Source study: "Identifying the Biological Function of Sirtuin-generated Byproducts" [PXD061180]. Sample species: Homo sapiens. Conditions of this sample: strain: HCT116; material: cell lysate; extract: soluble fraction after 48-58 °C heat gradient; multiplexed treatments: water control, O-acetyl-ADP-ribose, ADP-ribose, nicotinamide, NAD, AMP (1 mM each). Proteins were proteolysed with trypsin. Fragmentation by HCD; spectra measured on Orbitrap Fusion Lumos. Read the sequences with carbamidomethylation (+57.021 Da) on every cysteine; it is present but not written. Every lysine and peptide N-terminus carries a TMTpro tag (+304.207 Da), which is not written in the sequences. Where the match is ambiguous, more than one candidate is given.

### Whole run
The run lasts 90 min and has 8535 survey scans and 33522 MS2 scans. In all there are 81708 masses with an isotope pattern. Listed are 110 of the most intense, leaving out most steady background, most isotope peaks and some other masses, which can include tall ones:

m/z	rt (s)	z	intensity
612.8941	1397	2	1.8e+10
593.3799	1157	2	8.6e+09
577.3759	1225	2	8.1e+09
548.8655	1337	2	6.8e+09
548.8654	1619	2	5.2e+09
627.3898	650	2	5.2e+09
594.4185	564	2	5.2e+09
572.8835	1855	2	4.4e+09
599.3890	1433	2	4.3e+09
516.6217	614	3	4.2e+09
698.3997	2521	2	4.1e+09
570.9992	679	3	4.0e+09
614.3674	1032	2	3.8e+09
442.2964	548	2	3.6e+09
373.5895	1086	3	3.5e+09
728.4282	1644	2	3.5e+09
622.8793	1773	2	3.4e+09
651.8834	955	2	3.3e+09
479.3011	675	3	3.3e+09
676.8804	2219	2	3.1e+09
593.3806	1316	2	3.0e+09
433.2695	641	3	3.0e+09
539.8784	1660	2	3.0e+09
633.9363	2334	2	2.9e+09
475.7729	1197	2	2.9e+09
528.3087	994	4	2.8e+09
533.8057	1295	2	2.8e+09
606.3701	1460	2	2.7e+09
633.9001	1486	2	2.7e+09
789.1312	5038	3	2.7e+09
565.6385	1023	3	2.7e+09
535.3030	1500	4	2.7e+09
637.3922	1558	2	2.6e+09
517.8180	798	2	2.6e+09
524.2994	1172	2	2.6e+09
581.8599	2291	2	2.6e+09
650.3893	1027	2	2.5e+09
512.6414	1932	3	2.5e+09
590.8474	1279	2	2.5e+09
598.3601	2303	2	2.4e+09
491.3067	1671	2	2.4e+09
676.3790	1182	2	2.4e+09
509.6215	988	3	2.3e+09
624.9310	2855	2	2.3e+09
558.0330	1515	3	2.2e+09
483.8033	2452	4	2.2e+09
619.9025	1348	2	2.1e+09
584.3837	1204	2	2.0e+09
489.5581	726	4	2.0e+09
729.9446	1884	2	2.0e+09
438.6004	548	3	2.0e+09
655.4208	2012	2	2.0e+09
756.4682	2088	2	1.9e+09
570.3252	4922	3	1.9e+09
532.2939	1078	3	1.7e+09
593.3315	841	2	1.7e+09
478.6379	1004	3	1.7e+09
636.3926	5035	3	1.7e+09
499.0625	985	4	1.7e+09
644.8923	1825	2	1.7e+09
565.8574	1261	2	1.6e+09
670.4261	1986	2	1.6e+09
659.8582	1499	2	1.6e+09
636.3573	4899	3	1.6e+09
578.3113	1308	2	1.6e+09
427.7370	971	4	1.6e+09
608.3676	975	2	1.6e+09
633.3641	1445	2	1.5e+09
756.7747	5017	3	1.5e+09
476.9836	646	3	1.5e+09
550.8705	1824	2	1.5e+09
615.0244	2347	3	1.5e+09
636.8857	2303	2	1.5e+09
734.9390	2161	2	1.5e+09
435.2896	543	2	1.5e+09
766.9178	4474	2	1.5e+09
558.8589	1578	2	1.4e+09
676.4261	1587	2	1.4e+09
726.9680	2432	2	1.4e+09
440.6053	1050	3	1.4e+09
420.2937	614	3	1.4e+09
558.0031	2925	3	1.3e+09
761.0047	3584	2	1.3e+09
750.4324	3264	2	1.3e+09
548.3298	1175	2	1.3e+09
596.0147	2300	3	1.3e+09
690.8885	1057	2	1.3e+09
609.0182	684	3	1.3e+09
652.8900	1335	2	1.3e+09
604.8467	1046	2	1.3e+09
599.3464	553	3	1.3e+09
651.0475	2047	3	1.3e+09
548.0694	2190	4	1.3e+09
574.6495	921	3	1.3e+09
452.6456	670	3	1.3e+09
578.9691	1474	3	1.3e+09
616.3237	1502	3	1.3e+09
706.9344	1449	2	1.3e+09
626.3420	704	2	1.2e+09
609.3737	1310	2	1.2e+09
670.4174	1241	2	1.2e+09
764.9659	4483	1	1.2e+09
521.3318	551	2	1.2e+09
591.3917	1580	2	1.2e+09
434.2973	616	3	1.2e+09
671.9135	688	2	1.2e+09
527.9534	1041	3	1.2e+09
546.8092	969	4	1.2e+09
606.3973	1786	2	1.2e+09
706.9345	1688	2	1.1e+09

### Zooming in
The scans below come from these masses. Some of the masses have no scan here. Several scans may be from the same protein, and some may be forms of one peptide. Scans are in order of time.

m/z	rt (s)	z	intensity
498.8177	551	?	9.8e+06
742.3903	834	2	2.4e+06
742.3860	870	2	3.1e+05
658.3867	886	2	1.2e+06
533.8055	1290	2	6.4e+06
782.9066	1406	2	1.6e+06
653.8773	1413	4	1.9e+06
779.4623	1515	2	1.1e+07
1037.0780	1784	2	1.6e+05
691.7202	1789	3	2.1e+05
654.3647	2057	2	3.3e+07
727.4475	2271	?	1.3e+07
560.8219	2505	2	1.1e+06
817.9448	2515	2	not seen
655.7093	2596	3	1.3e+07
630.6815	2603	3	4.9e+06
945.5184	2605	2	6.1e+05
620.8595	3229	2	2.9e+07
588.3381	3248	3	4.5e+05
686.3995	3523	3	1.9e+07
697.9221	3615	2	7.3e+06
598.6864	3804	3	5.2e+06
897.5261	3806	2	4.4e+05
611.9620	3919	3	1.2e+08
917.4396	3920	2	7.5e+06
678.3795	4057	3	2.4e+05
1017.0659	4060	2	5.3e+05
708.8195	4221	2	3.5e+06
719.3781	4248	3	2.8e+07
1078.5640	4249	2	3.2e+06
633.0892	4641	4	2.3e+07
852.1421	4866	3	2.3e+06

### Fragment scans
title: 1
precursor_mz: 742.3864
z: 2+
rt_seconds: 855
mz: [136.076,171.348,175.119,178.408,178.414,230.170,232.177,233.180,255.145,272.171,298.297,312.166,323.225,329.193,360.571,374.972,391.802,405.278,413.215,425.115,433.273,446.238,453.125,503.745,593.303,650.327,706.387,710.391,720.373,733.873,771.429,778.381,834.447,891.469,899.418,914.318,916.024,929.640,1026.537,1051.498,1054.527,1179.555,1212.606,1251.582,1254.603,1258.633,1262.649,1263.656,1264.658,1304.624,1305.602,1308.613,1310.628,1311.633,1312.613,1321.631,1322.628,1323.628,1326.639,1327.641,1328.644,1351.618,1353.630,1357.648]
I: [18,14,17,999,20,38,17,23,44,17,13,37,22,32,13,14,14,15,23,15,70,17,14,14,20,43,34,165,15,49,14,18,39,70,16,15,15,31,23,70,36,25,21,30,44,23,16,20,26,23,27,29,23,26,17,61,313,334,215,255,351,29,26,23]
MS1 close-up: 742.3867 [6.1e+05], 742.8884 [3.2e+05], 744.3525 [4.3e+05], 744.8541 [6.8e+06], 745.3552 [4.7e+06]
Best match: QCLQGYTGPR (99%)
Interpreted peaks: {"imm. Y": 136.076, "y(1)": 175.119, "y(2)-NH3": 255.145, "y(2)": 272.171, "y(3)-NH3": 312.166, "y(3)": 329.193, "a(1)": 405.278, "y(4)-NH3": 413.215, "b(1)": 433.273, "y(8)(2+)": 446.238, "b(2)": 593.303, "y(6)": 650.327, "b(3)": 706.387, "precursor-NH3(2+)": 733.873, "y(7)": 778.381, "b(4)": 834.447, "b(5)": 891.469, "a(6)": 1026.537, "y(9)": 1051.498, "b(6)": 1054.527, "b(8)": 1212.606}

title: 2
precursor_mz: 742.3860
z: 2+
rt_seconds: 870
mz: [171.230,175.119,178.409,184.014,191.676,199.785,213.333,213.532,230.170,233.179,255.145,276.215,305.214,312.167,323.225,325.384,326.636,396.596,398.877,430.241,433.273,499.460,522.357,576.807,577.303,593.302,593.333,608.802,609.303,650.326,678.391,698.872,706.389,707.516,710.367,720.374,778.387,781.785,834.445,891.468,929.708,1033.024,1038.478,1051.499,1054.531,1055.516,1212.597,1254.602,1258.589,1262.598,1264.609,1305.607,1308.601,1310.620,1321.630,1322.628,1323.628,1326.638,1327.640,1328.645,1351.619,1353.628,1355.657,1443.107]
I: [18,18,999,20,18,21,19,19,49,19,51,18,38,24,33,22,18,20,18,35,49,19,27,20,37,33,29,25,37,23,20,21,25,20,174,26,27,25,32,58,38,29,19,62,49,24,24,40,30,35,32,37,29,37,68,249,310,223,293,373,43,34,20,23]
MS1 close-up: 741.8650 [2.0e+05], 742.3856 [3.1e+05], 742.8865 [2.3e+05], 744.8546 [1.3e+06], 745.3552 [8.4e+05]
Same precursor as scan 1 and at about the same time. The peaks in common include scan 1's b(4), b(5), b(6), b(8), y(1), y(6), y(7) and y(9).
Best match: QCLQGYTGPR (90%)
Interpreted peaks: {"y(1)": 175.119, "y(2)-NH3": 255.145, "tag ion": 305.214, "y(3)-NH3": 312.167, "y(4)": 430.241, "b(1)": 433.273, "b(2)": 593.302, "y(6)": 650.326, "a(3)": 678.391, "b(3)": 706.389, "y(7)": 778.387, "b(4)": 834.445, "b(5)": 891.468, "y(9)": 1051.499, "b(6)": 1054.531, "b(8)": 1212.597}

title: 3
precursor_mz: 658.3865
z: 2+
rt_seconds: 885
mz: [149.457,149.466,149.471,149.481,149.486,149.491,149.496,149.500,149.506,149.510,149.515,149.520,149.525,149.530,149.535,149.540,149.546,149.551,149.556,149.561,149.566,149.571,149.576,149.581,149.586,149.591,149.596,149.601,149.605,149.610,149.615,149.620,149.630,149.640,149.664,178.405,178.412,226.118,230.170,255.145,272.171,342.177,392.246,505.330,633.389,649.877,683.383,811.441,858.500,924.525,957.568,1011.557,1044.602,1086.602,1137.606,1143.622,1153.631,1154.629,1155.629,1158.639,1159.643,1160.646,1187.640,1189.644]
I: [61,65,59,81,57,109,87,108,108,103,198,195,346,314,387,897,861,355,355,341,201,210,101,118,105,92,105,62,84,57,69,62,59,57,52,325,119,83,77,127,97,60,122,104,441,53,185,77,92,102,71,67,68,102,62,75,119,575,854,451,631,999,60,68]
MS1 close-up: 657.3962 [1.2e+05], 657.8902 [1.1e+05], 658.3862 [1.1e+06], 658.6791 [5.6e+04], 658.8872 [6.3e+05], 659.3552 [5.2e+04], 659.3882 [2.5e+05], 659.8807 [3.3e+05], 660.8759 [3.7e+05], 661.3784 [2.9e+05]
Best match: SIQPQVSPR (90%)
Interpreted peaks: {"y(2)-NH3": 255.145, "y(2)": 272.171, "y(3)-NH3": 342.177, "b(1)": 392.246, "b(2)": 505.330, "b(3)": 633.389, "precursor-NH3(2+)": 649.877, "y(6)": 683.383, "y(7)": 811.441, "b(5)": 858.500, "y(8)": 924.525, "b(6)": 957.568, "b(7)": 1044.602}

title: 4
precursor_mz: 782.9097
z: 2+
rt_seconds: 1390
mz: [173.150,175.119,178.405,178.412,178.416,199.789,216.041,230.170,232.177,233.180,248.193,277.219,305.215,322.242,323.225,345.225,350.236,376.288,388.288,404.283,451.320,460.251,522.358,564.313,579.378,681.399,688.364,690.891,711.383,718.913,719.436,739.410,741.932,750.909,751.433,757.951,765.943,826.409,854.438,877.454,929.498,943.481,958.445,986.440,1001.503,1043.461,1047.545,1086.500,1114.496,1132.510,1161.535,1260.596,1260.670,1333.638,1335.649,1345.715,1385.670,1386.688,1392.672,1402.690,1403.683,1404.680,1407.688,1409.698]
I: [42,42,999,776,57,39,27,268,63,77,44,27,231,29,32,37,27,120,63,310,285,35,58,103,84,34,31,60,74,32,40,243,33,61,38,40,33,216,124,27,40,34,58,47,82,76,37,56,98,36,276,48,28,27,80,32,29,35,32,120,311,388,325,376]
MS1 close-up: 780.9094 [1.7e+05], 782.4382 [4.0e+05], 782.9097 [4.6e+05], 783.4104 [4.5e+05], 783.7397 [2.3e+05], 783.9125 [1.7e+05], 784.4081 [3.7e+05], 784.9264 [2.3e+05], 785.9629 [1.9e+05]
Best match: VCFDCGAK (99%)
Interpreted peaks: {"tag ion": 305.215, "a(1)": 376.288, "b(1)": 404.283, "y(1)": 451.320, "y(2)": 522.358, "b(2)": 564.313, "y(3)": 579.378, "b(3)": 711.383, "y(4)": 739.410, "b(4)": 826.409, "y(5)": 854.438, "a(5)": 958.445, "b(5)": 986.440, "y(6)": 1001.503, "b(6)": 1043.461, "a(7)": 1086.500, "b(7)": 1114.496, "y(7)": 1161.535}

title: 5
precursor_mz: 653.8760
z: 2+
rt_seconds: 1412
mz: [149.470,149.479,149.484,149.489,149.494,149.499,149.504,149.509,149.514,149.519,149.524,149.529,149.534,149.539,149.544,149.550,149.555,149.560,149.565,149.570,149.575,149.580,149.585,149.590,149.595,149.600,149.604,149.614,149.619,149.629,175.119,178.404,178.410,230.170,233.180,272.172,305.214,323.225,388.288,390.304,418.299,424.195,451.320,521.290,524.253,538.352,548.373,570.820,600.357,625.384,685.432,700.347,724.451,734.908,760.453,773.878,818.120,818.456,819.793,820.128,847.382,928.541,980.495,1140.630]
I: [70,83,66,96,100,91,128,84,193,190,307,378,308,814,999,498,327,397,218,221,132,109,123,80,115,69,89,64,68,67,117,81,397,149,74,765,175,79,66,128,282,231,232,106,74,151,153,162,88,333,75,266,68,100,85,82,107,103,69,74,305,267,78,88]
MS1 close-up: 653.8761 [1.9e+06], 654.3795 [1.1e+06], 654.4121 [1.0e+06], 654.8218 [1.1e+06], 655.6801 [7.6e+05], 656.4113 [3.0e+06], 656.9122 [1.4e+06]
Best match: no peptide assigned

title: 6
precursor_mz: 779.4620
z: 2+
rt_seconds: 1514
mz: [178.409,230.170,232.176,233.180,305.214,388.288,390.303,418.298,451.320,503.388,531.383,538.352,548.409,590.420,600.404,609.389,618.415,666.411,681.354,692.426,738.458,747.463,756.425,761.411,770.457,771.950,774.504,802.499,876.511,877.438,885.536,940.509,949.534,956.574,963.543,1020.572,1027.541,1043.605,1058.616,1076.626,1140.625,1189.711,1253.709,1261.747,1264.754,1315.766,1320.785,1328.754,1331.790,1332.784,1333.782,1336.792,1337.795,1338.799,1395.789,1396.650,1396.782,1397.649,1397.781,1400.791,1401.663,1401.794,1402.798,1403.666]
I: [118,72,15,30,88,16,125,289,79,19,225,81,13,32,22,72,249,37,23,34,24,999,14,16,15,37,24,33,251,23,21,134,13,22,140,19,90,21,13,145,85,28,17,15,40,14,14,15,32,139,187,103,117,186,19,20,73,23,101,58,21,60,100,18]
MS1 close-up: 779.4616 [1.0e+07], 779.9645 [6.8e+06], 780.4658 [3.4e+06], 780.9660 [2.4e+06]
Best match: ILSPSM(+15.99)ASK (99%)
Interpreted peaks: {"tag ion": 305.214, "a(1)": 390.303, "b(1)": 418.298, "y(1)": 451.320, "a(2)": 503.388, "b(2)": 531.383, "y(2)": 538.352, "a(3)": 590.420, "b(3)-H2O": 600.404, "y(3)": 609.389, "b(3)": 618.415, "y(4)-CH4SO": 692.426, "precursor-CH4SO(2+)": 747.463, "y(4)": 756.425, "precursor-H2O(2+)": 770.457, "a(5)": 774.504, "b(5)": 802.499, "y(6)-CH4SO": 876.511, "b(6)-CH4SO": 885.536, "y(6)": 940.509, "b(6)": 949.534, "b(7)-CH4SO": 956.574, "y(7)-CH4SO": 963.543, "b(7)": 1020.572, "y(7)": 1027.541, "b(8)-CH4SO": 1043.605, "y(8)-CH4SO": 1076.626, "y(8)": 1140.625}

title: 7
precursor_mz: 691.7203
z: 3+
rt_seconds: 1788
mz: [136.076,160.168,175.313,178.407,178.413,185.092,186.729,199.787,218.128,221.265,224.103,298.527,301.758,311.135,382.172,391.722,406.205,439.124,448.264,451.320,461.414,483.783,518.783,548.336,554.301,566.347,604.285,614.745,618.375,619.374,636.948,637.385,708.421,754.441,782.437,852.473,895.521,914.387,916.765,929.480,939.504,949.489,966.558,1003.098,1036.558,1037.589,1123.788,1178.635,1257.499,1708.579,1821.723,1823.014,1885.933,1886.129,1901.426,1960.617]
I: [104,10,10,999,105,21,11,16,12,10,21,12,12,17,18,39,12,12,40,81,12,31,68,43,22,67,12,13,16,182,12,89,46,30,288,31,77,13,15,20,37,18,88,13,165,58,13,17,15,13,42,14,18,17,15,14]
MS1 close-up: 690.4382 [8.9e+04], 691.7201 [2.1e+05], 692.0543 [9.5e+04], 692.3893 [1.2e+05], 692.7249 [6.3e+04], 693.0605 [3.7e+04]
Best match: SGVAYIAAPSGSAADK (99%)
Interpreted peaks: {"imm. Y": 136.076, "int PS": 185.092, "y(1)": 451.320, "y(8)(2+)": 518.783, "b(3)": 548.336, "y(9)(2+)": 554.301, "y(2)": 566.347, "b(4)": 619.374, "y(3)": 637.385, "y(4)": 708.421, "a(5)": 754.441, "b(5)": 782.437, "y(6)": 852.473, "b(6)": 895.521, "y(7)": 939.504, "b(7)": 966.558, "y(8)": 1036.558, "b(8)": 1037.589, "y(10)": 1178.635}

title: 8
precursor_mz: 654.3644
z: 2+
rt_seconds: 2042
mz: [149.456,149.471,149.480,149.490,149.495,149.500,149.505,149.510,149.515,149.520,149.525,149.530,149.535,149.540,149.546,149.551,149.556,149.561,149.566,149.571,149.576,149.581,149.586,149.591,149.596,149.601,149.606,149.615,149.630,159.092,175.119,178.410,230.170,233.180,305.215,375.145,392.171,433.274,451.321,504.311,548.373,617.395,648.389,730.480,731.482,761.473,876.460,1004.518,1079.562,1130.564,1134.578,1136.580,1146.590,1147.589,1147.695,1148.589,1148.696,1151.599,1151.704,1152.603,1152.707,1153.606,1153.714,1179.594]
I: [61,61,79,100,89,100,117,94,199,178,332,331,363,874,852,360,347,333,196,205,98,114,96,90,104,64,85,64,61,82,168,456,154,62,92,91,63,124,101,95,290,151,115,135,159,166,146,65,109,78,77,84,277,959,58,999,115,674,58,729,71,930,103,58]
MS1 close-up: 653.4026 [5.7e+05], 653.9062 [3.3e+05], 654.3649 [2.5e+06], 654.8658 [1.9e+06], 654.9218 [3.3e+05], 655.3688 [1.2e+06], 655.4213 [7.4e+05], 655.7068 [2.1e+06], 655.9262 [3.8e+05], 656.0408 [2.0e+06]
Best match: QALLWGCR (90%)
Interpreted peaks: {"imm. W": 159.092, "y(1)": 175.119, "tag ion": 305.215, "y(3)-NH3": 375.145, "y(3)": 392.171, "b(1)": 433.274, "b(2)": 504.311, "b(3)": 617.395, "b(4)": 730.480}

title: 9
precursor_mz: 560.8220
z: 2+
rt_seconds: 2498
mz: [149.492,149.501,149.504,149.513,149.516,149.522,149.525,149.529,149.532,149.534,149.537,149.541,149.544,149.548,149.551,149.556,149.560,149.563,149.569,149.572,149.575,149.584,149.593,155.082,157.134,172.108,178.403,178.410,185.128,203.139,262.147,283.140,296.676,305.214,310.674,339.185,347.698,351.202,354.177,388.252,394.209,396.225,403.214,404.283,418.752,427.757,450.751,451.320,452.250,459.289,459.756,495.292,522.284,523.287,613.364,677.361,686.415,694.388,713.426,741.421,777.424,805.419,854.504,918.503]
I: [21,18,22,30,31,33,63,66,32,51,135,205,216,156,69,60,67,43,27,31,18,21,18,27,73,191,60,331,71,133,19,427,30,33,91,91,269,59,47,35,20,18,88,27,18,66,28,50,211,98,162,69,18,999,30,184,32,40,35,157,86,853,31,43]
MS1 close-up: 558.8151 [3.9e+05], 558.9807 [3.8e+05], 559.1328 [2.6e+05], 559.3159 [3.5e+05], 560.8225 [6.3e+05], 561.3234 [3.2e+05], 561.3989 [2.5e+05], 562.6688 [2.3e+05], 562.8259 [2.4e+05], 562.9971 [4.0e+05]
Best match: M(+15.99)APGQLAL (99%)
Interpreted peaks: {"y(2)-H2O": 185.128, "y(2)": 203.139, "int PGQ": 283.140, "tag ion": 305.214, "int APGQ": 354.177, "int PGQL": 396.225, "b(1)": 452.250, "b(2)-CH4SO": 459.289, "a(2)": 495.292, "b(2)": 523.287, "b(4)-CH4SO": 613.364, "b(4)": 677.361, "b(5)-CH4SO": 741.421, "a(5)": 777.424, "b(5)": 805.419, "b(6)-CH4SO": 854.504, "b(6)": 918.503}

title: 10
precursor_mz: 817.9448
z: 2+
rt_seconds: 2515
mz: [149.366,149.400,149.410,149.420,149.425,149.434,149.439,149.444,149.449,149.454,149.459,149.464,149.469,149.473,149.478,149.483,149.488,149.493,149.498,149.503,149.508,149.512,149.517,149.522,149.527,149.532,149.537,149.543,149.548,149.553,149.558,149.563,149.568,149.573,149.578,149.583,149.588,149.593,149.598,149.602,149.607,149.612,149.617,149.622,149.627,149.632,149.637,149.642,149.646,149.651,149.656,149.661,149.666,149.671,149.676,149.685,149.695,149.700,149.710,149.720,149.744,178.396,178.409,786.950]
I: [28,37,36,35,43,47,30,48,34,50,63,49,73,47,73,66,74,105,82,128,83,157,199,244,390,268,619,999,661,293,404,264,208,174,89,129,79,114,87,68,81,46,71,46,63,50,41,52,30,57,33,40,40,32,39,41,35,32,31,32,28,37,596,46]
Best match: not identified

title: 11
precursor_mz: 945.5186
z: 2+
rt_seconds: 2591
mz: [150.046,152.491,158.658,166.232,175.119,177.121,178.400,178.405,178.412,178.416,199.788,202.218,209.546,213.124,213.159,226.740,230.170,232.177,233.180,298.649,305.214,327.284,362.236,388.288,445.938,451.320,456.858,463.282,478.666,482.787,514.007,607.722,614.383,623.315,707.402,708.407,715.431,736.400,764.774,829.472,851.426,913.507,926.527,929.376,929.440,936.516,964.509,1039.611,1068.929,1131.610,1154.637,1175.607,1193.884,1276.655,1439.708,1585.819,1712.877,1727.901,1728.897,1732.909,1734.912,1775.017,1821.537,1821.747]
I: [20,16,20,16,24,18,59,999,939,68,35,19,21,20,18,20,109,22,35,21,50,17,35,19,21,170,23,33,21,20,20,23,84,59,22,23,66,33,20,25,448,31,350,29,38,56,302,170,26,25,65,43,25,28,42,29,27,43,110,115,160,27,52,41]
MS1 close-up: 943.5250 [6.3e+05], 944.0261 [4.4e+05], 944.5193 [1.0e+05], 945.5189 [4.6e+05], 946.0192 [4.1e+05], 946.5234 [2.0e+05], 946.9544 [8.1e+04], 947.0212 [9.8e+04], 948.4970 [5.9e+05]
Best match: GTCLDLPNTYK (99%)
Interpreted peaks: {"tag ion": 305.214, "b(1)": 362.236, "y(1)": 451.320, "b(2)": 463.282, "y(2)": 614.383, "b(3)": 623.315, "a(4)": 708.407, "y(3)": 715.431, "b(4)": 736.400, "y(4)": 829.472, "b(5)": 851.426, "y(5)": 926.527, "precursor-H2O(2+)": 936.516, "b(6)": 964.509, "y(6)": 1039.611, "y(7)": 1154.637, "b(8)": 1175.607, "b(9)": 1276.655, "b(10)": 1439.708}

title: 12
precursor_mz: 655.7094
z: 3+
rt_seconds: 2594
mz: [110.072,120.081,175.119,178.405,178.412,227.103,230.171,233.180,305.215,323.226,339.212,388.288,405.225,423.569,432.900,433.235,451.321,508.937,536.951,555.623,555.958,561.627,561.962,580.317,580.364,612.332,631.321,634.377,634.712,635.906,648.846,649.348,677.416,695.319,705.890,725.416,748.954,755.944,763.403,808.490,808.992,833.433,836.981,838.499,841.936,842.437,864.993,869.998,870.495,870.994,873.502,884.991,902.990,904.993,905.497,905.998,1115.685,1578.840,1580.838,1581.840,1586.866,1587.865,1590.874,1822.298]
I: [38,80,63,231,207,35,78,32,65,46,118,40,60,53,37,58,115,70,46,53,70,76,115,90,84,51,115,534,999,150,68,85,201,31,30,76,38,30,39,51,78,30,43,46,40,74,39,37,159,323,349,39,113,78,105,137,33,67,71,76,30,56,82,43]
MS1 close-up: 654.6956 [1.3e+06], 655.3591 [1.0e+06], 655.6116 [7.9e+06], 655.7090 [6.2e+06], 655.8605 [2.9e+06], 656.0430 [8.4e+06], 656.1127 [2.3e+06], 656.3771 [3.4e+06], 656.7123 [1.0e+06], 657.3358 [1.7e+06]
Best match: SGYLLKPEFM(+15.99)R (90%)
Interpreted peaks: {"imm. F": 120.081, "y(1)": 175.119, "tag ion": 305.215, "y(3)-CH4SO": 405.225, "b(3)": 612.332, "y(5)-CH4SO": 631.321, "precursor-CH4SO(3+)": 634.377, "precursor-CH4SO(3+) isotope": 634.712, "b(6)(2+)": 635.906, "y(5)": 695.319, "b(4)": 725.416, "b(8)(2+)": 748.954, "b(5)": 838.499}

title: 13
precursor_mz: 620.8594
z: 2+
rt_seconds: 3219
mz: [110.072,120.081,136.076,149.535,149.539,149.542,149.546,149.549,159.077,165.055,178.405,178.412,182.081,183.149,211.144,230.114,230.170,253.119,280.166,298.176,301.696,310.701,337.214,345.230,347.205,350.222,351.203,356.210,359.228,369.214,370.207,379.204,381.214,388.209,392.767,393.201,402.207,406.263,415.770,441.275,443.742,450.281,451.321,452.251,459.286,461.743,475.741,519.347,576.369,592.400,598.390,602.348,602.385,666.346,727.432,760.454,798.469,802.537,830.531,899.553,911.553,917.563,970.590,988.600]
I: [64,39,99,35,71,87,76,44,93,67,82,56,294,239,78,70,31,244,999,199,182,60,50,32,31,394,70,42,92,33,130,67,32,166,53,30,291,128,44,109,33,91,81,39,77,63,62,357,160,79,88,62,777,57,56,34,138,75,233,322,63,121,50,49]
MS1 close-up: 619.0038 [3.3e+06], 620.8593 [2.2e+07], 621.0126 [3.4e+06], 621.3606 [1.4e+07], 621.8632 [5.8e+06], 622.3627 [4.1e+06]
Best match: TLTPISAAY (99%)
Interpreted peaks: {"imm. Y": 136.076, "y(1)": 182.081, "int SAA": 230.114, "y(2)": 253.119, "int PIS-H2O": 280.166, "int PIS": 298.176, "int PISA": 369.214, "b(1)": 406.263, "b(2)": 519.347, "a(3)": 592.400, "b(3)-H2O": 602.385, "a(5)": 802.537, "b(5)": 830.531, "b(6)-H2O": 899.553, "b(6)": 917.563, "b(7)-H2O": 970.590, "b(7)": 988.600}

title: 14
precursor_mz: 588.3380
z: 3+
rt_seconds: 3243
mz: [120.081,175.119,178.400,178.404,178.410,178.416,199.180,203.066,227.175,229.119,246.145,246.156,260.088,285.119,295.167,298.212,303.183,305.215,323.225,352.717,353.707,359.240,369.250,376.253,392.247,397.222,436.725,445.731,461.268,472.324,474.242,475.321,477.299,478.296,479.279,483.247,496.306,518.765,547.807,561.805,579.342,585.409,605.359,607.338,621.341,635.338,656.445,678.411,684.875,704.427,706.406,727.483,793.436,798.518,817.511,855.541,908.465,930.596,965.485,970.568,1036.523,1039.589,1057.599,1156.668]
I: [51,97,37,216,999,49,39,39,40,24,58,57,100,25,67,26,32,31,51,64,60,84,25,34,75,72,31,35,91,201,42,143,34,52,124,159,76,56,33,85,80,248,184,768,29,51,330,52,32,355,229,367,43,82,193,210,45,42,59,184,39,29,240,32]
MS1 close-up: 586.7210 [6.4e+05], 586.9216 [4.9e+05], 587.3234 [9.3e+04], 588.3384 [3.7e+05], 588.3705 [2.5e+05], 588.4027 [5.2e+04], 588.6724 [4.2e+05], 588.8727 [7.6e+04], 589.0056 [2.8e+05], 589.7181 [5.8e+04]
Best match: SSQVSDGAAAILLAR (99%)
Interpreted peaks: {"y(1)": 175.119, "int IL-CO": 199.180, "int SD": 203.066, "int IL": 227.175, "y(2)": 246.156, "int SDG": 260.088, "int AIL": 298.212, "tag ion": 305.215, "y(3)": 359.240, "int AAIL": 369.250, "b(1)": 392.247, "b(2)-H2O": 461.268, "y(4)": 472.324, "b(2)": 479.279, "a(3)": 579.342, "y(5)": 585.409, "b(3)": 607.338, "y(6)": 656.445, "a(4)": 678.411, "b(4)": 706.406, "y(7)": 727.483, "b(5)": 793.436, "y(8)": 798.518, "y(9)": 855.541, "b(6)": 908.465, "b(7)": 965.485, "y(10)": 970.568, "b(8)": 1036.523, "y(11)-H2O": 1039.589, "y(11)": 1057.599, "y(12)": 1156.668}

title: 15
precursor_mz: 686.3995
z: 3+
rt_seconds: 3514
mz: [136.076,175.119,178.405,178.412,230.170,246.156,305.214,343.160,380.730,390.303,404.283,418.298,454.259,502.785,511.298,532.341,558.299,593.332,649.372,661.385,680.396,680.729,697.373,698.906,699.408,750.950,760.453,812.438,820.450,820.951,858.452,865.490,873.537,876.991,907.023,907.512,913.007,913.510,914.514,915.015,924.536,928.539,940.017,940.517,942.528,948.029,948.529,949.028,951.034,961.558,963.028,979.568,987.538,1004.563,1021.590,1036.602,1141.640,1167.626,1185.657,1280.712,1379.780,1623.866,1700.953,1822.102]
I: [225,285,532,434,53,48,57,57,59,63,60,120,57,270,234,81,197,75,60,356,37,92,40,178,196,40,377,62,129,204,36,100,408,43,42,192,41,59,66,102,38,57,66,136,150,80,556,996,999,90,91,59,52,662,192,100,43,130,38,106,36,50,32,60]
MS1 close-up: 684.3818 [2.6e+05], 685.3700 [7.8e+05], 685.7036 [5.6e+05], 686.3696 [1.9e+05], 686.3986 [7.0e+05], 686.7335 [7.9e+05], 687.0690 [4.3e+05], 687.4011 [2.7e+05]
Best match: LNEVLYPPLRPSQAR (99%)
Interpreted peaks: {"imm. Y": 136.076, "y(1)": 175.119, "y(2)": 246.156, "tag ion": 305.214, "int NEV": 343.160, "a(1)": 390.303, "b(1)": 418.298, "y(8)-NH3(2+)": 454.259, "y(9)-NH3(2+)": 502.785, "y(9)(2+)": 511.298, "b(2)": 532.341, "y(5)": 558.299, "y(11)(2+)": 649.372, "b(3)": 661.385, "precursor-H2O(3+)": 680.396, "precursor-NH3(3+)": 680.729, "y(6)-NH3": 697.373, "y(12)(2+)": 698.906, "y(12)(2+) isotope": 699.408, "b(4)": 760.453, "y(14)(2+)": 820.450, "y(14)(2+) isotope": 820.951, "b(5)": 873.537, "y(8)-NH3": 907.512, "y(8)": 924.536, "y(9)-NH3": 1004.563, "y(9)": 1021.590, "b(6)": 1036.602, "y(10)-NH3": 1167.626, "y(11)-NH3": 1280.712, "y(12)-NH3": 1379.780}

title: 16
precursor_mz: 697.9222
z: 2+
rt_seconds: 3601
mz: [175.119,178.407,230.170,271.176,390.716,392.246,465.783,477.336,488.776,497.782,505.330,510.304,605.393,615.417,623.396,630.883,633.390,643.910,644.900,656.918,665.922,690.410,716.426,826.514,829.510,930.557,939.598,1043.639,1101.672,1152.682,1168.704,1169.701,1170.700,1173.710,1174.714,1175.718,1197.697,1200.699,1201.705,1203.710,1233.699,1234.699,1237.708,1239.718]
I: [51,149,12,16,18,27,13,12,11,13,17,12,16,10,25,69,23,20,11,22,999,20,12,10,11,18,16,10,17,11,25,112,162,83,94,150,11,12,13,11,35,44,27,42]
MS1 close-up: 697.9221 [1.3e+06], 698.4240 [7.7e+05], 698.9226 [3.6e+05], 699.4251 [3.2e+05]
Best match: SIQM(+15.99)LTLLR (90%)
Interpreted peaks: {"y(1)": 175.119, "y(2)-NH3": 271.176, "b(1)": 392.246, "a(2)": 477.336, "b(2)": 505.330, "a(3)": 605.393, "y(5)": 615.417, "b(3)": 633.390, "precursor-CH4SO(2+)": 665.922, "b(4)-CH4SO": 716.426, "y(7)-CH4SO": 826.514, "b(5)-CH4SO": 829.510, "b(6)-CH4SO": 930.557, "y(8)-CH4SO": 939.598, "b(7)-CH4SO": 1043.639}

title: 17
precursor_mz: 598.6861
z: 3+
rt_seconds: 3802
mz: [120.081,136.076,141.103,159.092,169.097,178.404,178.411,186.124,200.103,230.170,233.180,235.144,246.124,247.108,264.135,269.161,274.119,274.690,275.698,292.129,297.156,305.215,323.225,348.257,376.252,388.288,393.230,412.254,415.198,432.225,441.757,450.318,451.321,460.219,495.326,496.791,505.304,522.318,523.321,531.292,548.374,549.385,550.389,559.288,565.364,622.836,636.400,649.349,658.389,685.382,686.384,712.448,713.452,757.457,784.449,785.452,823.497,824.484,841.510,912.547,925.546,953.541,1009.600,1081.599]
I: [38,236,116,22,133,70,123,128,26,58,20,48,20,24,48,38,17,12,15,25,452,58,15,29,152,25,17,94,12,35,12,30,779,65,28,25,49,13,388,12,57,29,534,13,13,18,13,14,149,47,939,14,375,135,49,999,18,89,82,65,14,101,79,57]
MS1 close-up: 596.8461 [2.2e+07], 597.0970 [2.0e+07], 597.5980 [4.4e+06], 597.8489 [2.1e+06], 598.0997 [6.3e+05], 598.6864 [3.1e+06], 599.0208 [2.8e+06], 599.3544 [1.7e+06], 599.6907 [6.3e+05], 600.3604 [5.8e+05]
Best match: AFYVPAQYVK (99%)
Interpreted peaks: {"imm. F": 120.081, "imm. Y": 136.076, "int PA-CO": 141.103, "int PA": 169.097, "int AQ": 200.103, "int QY-CO": 264.135, "y(2)(2+)": 275.698, "int QY": 292.129, "int PAQ": 297.156, "tag ion": 305.215, "a(1)": 348.257, "b(1)": 376.252, "y(1)": 451.321, "int PAQY": 460.219, "a(2)": 495.326, "y(6)-NH3(2+)": 496.791, "y(6)(2+)": 505.304, "b(2)": 523.321, "y(2)": 550.389, "int PAQYV": 559.288, "a(3)": 658.389, "b(3)": 686.384, "y(3)": 713.452, "a(4)": 757.457, "b(4)": 785.452, "y(4)-H2O": 823.497, "y(4)-NH3": 824.484, "y(4)": 841.510, "y(5)": 912.547, "a(6)": 925.546, "b(6)": 953.541, "y(6)": 1009.600, "b(7)": 1081.599}

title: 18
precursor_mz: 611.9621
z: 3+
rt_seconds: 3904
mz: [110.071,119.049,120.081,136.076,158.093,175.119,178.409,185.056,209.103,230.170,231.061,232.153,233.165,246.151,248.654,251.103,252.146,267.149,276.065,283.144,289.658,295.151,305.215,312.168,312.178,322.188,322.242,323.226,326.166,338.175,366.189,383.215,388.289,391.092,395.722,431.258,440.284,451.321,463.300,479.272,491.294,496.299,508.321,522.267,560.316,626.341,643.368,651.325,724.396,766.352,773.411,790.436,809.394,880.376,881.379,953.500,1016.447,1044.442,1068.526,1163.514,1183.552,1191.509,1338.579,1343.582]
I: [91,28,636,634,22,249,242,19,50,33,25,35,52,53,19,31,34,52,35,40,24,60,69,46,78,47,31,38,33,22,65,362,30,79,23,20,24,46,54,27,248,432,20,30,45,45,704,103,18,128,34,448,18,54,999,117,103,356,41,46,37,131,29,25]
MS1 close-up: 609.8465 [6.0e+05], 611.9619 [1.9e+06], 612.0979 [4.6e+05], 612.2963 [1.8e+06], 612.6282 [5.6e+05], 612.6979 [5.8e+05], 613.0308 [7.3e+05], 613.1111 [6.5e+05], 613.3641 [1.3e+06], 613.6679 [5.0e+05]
Best match: WCDDYFFIAHR (99%)
Interpreted peaks: {"imm. H": 110.071, "imm. F": 120.081, "imm. Y": 136.076, "y(1)-NH3": 158.093, "y(1)": 175.119, "int AH": 209.103, "int DD": 231.061, "y(4)(2+)": 248.654, "int CD": 276.065, "y(2)-NH3": 295.151, "tag ion": 305.215, "y(2)": 312.178, "y(5)(2+)": 322.188, "y(3)-NH3": 366.189, "y(3)": 383.215, "int CDD": 391.092, "y(6)(2+)": 395.722, "a(1)": 463.300, "y(4)-NH3": 479.272, "b(1)": 491.294, "y(4)": 496.299, "y(5)-NH3": 626.341, "y(5)": 643.368, "b(2)": 651.325, "b(3)": 766.352, "y(6)-NH3": 773.411, "y(6)": 790.436, "b(4)": 881.379, "y(7)": 953.500, "a(5)": 1016.447, "b(5)": 1044.442, "y(8)": 1068.526, "a(6)": 1163.514, "y(9)": 1183.552, "b(6)": 1191.509, "b(7)": 1338.579, "y(10)": 1343.582}

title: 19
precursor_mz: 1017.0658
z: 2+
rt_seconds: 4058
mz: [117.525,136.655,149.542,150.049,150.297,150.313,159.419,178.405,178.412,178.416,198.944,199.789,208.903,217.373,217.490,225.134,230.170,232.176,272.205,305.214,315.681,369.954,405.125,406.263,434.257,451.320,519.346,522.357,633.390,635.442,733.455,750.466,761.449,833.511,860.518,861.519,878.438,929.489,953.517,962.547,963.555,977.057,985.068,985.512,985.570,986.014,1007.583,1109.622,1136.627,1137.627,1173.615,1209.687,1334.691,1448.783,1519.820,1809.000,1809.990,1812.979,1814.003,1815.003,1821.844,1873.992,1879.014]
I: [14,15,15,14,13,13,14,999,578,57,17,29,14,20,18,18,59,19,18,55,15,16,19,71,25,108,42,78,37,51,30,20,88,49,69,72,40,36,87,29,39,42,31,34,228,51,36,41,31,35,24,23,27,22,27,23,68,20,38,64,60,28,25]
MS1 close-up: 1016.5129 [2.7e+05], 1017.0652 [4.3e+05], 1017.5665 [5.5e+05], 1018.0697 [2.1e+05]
Best match: TINQVFEM(+15.99)DIAK (99%)
Interpreted peaks: {"tag ion": 305.214, "b(1)": 406.263, "y(1)": 451.320, "b(2)": 519.346, "y(2)": 522.357, "b(3)": 633.390, "y(3)": 635.442, "a(4)": 733.455, "y(4)": 750.466, "b(4)": 761.449, "y(5)-CH4SO": 833.511, "b(5)": 860.518, "b(5) isotope": 861.519, "y(6)-CH4SO": 962.547, "precursor-CH4SO(2+)": 985.068, "b(6)": 1007.583, "y(7)-CH4SO": 1109.622, "b(7)": 1136.627, "b(7) isotope": 1137.627, "y(7)": 1173.615, "b(9)-CH4SO": 1334.691}

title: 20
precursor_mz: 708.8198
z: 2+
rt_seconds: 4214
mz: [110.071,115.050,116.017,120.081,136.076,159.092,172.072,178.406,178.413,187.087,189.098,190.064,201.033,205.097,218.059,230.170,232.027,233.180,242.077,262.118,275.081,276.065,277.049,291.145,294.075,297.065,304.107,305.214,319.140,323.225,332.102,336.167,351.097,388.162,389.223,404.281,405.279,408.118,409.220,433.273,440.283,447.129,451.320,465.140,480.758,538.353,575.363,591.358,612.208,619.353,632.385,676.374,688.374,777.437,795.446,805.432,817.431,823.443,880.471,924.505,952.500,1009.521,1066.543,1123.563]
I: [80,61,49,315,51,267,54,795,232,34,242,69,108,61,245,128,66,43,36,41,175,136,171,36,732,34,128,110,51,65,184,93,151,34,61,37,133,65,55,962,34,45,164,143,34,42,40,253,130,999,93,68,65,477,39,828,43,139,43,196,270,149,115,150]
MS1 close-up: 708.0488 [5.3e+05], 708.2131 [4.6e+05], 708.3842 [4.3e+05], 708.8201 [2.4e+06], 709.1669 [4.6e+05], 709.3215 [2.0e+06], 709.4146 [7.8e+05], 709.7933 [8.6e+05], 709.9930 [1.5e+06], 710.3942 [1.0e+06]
Best match: QWWFGGGCD (99%)
Interpreted peaks: {"int GG": 115.050, "imm. F": 120.081, "imm. W": 159.092, "int GGG": 172.072, "int GC-CO": 190.064, "int FG": 205.097, "int GC": 218.059, "int FGG": 262.118, "int GGC": 275.081, "y(2)-H2O": 276.065, "y(2)": 294.075, "tag ion": 305.214, "int FGGG": 319.140, "int GGGC": 332.102, "y(3)": 351.097, "a(1)": 405.279, "y(4)": 408.118, "b(1)": 433.273, "y(5)-H2O": 447.129, "y(5)": 465.140, "a(2)": 591.358, "y(6)": 612.208, "b(2)": 619.353, "a(3)": 777.437, "b(3)": 805.432, "a(4)": 924.505, "b(4)": 952.500, "b(5)": 1009.521, "b(6)": 1066.543, "b(7)": 1123.563}

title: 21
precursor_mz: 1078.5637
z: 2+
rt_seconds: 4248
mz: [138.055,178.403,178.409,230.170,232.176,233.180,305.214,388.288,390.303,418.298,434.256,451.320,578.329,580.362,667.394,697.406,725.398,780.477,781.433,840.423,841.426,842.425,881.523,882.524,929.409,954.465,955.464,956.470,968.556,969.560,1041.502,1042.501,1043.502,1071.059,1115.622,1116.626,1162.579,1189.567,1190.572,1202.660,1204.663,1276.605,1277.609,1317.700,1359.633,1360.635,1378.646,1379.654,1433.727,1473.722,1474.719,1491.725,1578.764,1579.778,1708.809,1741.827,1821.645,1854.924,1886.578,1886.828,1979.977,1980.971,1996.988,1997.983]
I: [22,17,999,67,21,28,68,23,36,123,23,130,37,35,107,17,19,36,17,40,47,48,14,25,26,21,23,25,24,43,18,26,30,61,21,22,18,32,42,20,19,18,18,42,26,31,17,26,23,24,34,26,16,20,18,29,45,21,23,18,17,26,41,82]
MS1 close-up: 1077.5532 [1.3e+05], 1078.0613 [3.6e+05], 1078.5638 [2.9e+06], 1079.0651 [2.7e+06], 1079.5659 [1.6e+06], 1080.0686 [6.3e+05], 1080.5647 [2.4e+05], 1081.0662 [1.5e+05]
Best match: LCFDNSFSTISEK (99%)
Interpreted peaks: {"tag ion": 305.214, "a(1)": 390.303, "b(1)": 418.298, "y(1)": 451.320, "b(2)": 578.329, "y(2)": 580.362, "y(3)": 667.394, "a(3)": 697.406, "b(3)": 725.398, "y(4)": 780.477, "b(4)": 840.423, "y(5)": 881.523, "b(5)": 954.465, "b(5) isotope": 955.464, "b(5) 2nd isotope": 956.470, "y(6)": 968.556, "b(6)": 1041.502, "y(7)": 1115.622, "y(7) isotope": 1116.626, "y(8)": 1202.660}

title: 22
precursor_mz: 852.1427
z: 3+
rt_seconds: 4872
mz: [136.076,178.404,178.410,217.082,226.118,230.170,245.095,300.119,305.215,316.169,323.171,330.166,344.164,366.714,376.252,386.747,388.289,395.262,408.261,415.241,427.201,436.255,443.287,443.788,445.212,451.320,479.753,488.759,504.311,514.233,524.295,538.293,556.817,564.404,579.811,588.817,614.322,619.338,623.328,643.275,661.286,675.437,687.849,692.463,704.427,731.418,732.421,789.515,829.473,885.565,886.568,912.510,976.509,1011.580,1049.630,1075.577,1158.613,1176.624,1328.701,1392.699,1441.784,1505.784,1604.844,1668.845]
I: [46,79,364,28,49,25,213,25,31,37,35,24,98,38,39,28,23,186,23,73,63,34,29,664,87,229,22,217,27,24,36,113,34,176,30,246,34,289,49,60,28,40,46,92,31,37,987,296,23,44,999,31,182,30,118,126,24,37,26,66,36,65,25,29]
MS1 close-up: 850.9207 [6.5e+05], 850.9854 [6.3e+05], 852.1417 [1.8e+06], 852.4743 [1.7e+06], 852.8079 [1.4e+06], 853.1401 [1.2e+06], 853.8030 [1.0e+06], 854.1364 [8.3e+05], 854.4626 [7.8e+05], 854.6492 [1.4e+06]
Best match: AQDLPM(+15.99)VTSELYPPQLK (99%)
Interpreted peaks: {"imm. Y": 136.076, "int SE": 217.082, "int PQ": 226.118, "int PM(+15.99)": 245.095, "tag ion": 305.215, "int PPQ": 323.171, "int SEL": 330.166, "int PM(+15.99)V": 344.164, "b(1)": 376.252, "y(4)-NH3(2+)": 386.747, "y(4)(2+)": 395.262, "int PPQL": 436.255, "y(5)(2+)": 443.788, "int PM(+15.99)VT": 445.212, "y(1)": 451.320, "b(2)": 504.311, "y(2)": 564.404, "b(3)": 619.338, "int PM(+15.99)VTSE": 661.286, "y(3)-NH3": 675.437, "y(3)": 692.463, "a(4)": 704.427, "y(10)-H2O(2+)": 731.418, "b(4)": 732.421, "y(4)": 789.515, "b(5)": 829.473, "y(5)": 886.568, "b(6)-CH4SO": 912.510, "b(6)": 976.509, "b(7)-CH4SO": 1011.580, "y(6)": 1049.630, "b(7)": 1075.577, "b(8)-H2O": 1158.613, "b(8)": 1176.624, "b(10)-CH4SO": 1328.701, "b(10)": 1392.699, "b(11)-CH4SO": 1441.784, "b(11)": 1505.784, "b(12)-CH4SO": 1604.844, "b(12)": 1668.845}

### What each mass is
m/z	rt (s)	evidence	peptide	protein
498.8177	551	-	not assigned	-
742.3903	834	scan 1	QCLQGYTGPR	NOTCH1
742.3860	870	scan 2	QCLQGYTGPR	NOTCH1
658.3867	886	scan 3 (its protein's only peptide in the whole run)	SIQPQVSPR	GRB10 (rests on one peptide)
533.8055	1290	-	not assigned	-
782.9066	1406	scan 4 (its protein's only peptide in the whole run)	VCFDCGAK	ARFGAP3 (rests on one peptide)
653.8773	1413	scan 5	not assigned	-
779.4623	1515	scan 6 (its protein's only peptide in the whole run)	ILSPSM(+15.99)ASK	TACC3 (rests on one peptide)
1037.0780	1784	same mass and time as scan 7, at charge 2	SGVAYIAAPSGSAADK	ATIC
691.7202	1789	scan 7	SGVAYIAAPSGSAADK	ATIC
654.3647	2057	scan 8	QALLWGCR	PLCB3
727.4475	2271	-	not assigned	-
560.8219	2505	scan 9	M(+15.99)APGQLAL	ATIC
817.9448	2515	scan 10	not assigned	-
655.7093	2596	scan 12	SGYLLKPEFM(+15.99)R	PLCB3
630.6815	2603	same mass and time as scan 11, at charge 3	GTCLDLPNTYK	NOTCH1
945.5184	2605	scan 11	GTCLDLPNTYK	NOTCH1
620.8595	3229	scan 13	TLTPISAAY	ATIC
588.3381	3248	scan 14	SSQVSDGAAAILLAR	ACAA1
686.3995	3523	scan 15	LNEVLYPPLRPSQAR	PLCB3
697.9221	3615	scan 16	SIQM(+15.99)LTLLR	TMED1
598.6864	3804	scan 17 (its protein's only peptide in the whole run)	AFYVPAQYVK	ARHGAP12 (rests on one peptide)
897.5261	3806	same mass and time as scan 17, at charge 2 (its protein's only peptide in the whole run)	AFYVPAQYVK	ARHGAP12 (rests on one peptide)
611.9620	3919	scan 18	WCDDYFFIAHR	CPOX
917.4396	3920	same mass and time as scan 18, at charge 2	WCDDYFFIAHR	CPOX
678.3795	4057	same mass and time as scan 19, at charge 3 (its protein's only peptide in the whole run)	TINQVFEM(+15.99)DIAK	TBC1D1 (rests on one peptide)
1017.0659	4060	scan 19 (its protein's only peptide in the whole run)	TINQVFEM(+15.99)DIAK	TBC1D1 (rests on one peptide)
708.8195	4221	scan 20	QWWFGGGCD	CPOX
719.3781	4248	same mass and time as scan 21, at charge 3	LCFDNSFSTISEK	TMED1
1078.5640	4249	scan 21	LCFDNSFSTISEK	TMED1
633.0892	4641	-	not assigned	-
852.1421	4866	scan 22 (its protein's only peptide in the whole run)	AQDLPM(+15.99)VTSELYPPQLK	ESYT1 (rests on one peptide)

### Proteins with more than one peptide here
- Scans 1, 2 and 11: 2 peptides of Neurogenic locus notch homolog protein 1 (NOTCH1, P46531). These scans cover residues 439-448 and 1196-1206 of its 2555 residues.
- Scans 7, 9 and 13: 3 peptides of Bifunctional purine biosynthesis protein ATIC (ATIC, P31939). These scans cover residues 1-8, 295-303 and 554-569 of its 592 residues.
- Scans 8, 12 and 15: 3 peptides of 1-phosphatidylinositol 4,5-bisphosphate phosphodiesterase beta-3 (PLCB3, Q01970). These scans cover residues 259-273, 352-359 and 696-706 of its 1234 residues.
- Scans 16 and 21: 2 peptides of Transmembrane emp24 domain-containing protein 1 (TMED1, Q13445). These scans cover residues 105-117 and 168-176 of its 227 residues.
- Scans 18 and 20: 2 peptides of Oxygen-dependent coproporphyrinogen-III oxidase, mitochondrial (CPOX, P36551). These scans cover residues 274-282 and 318-328 of its 454 residues.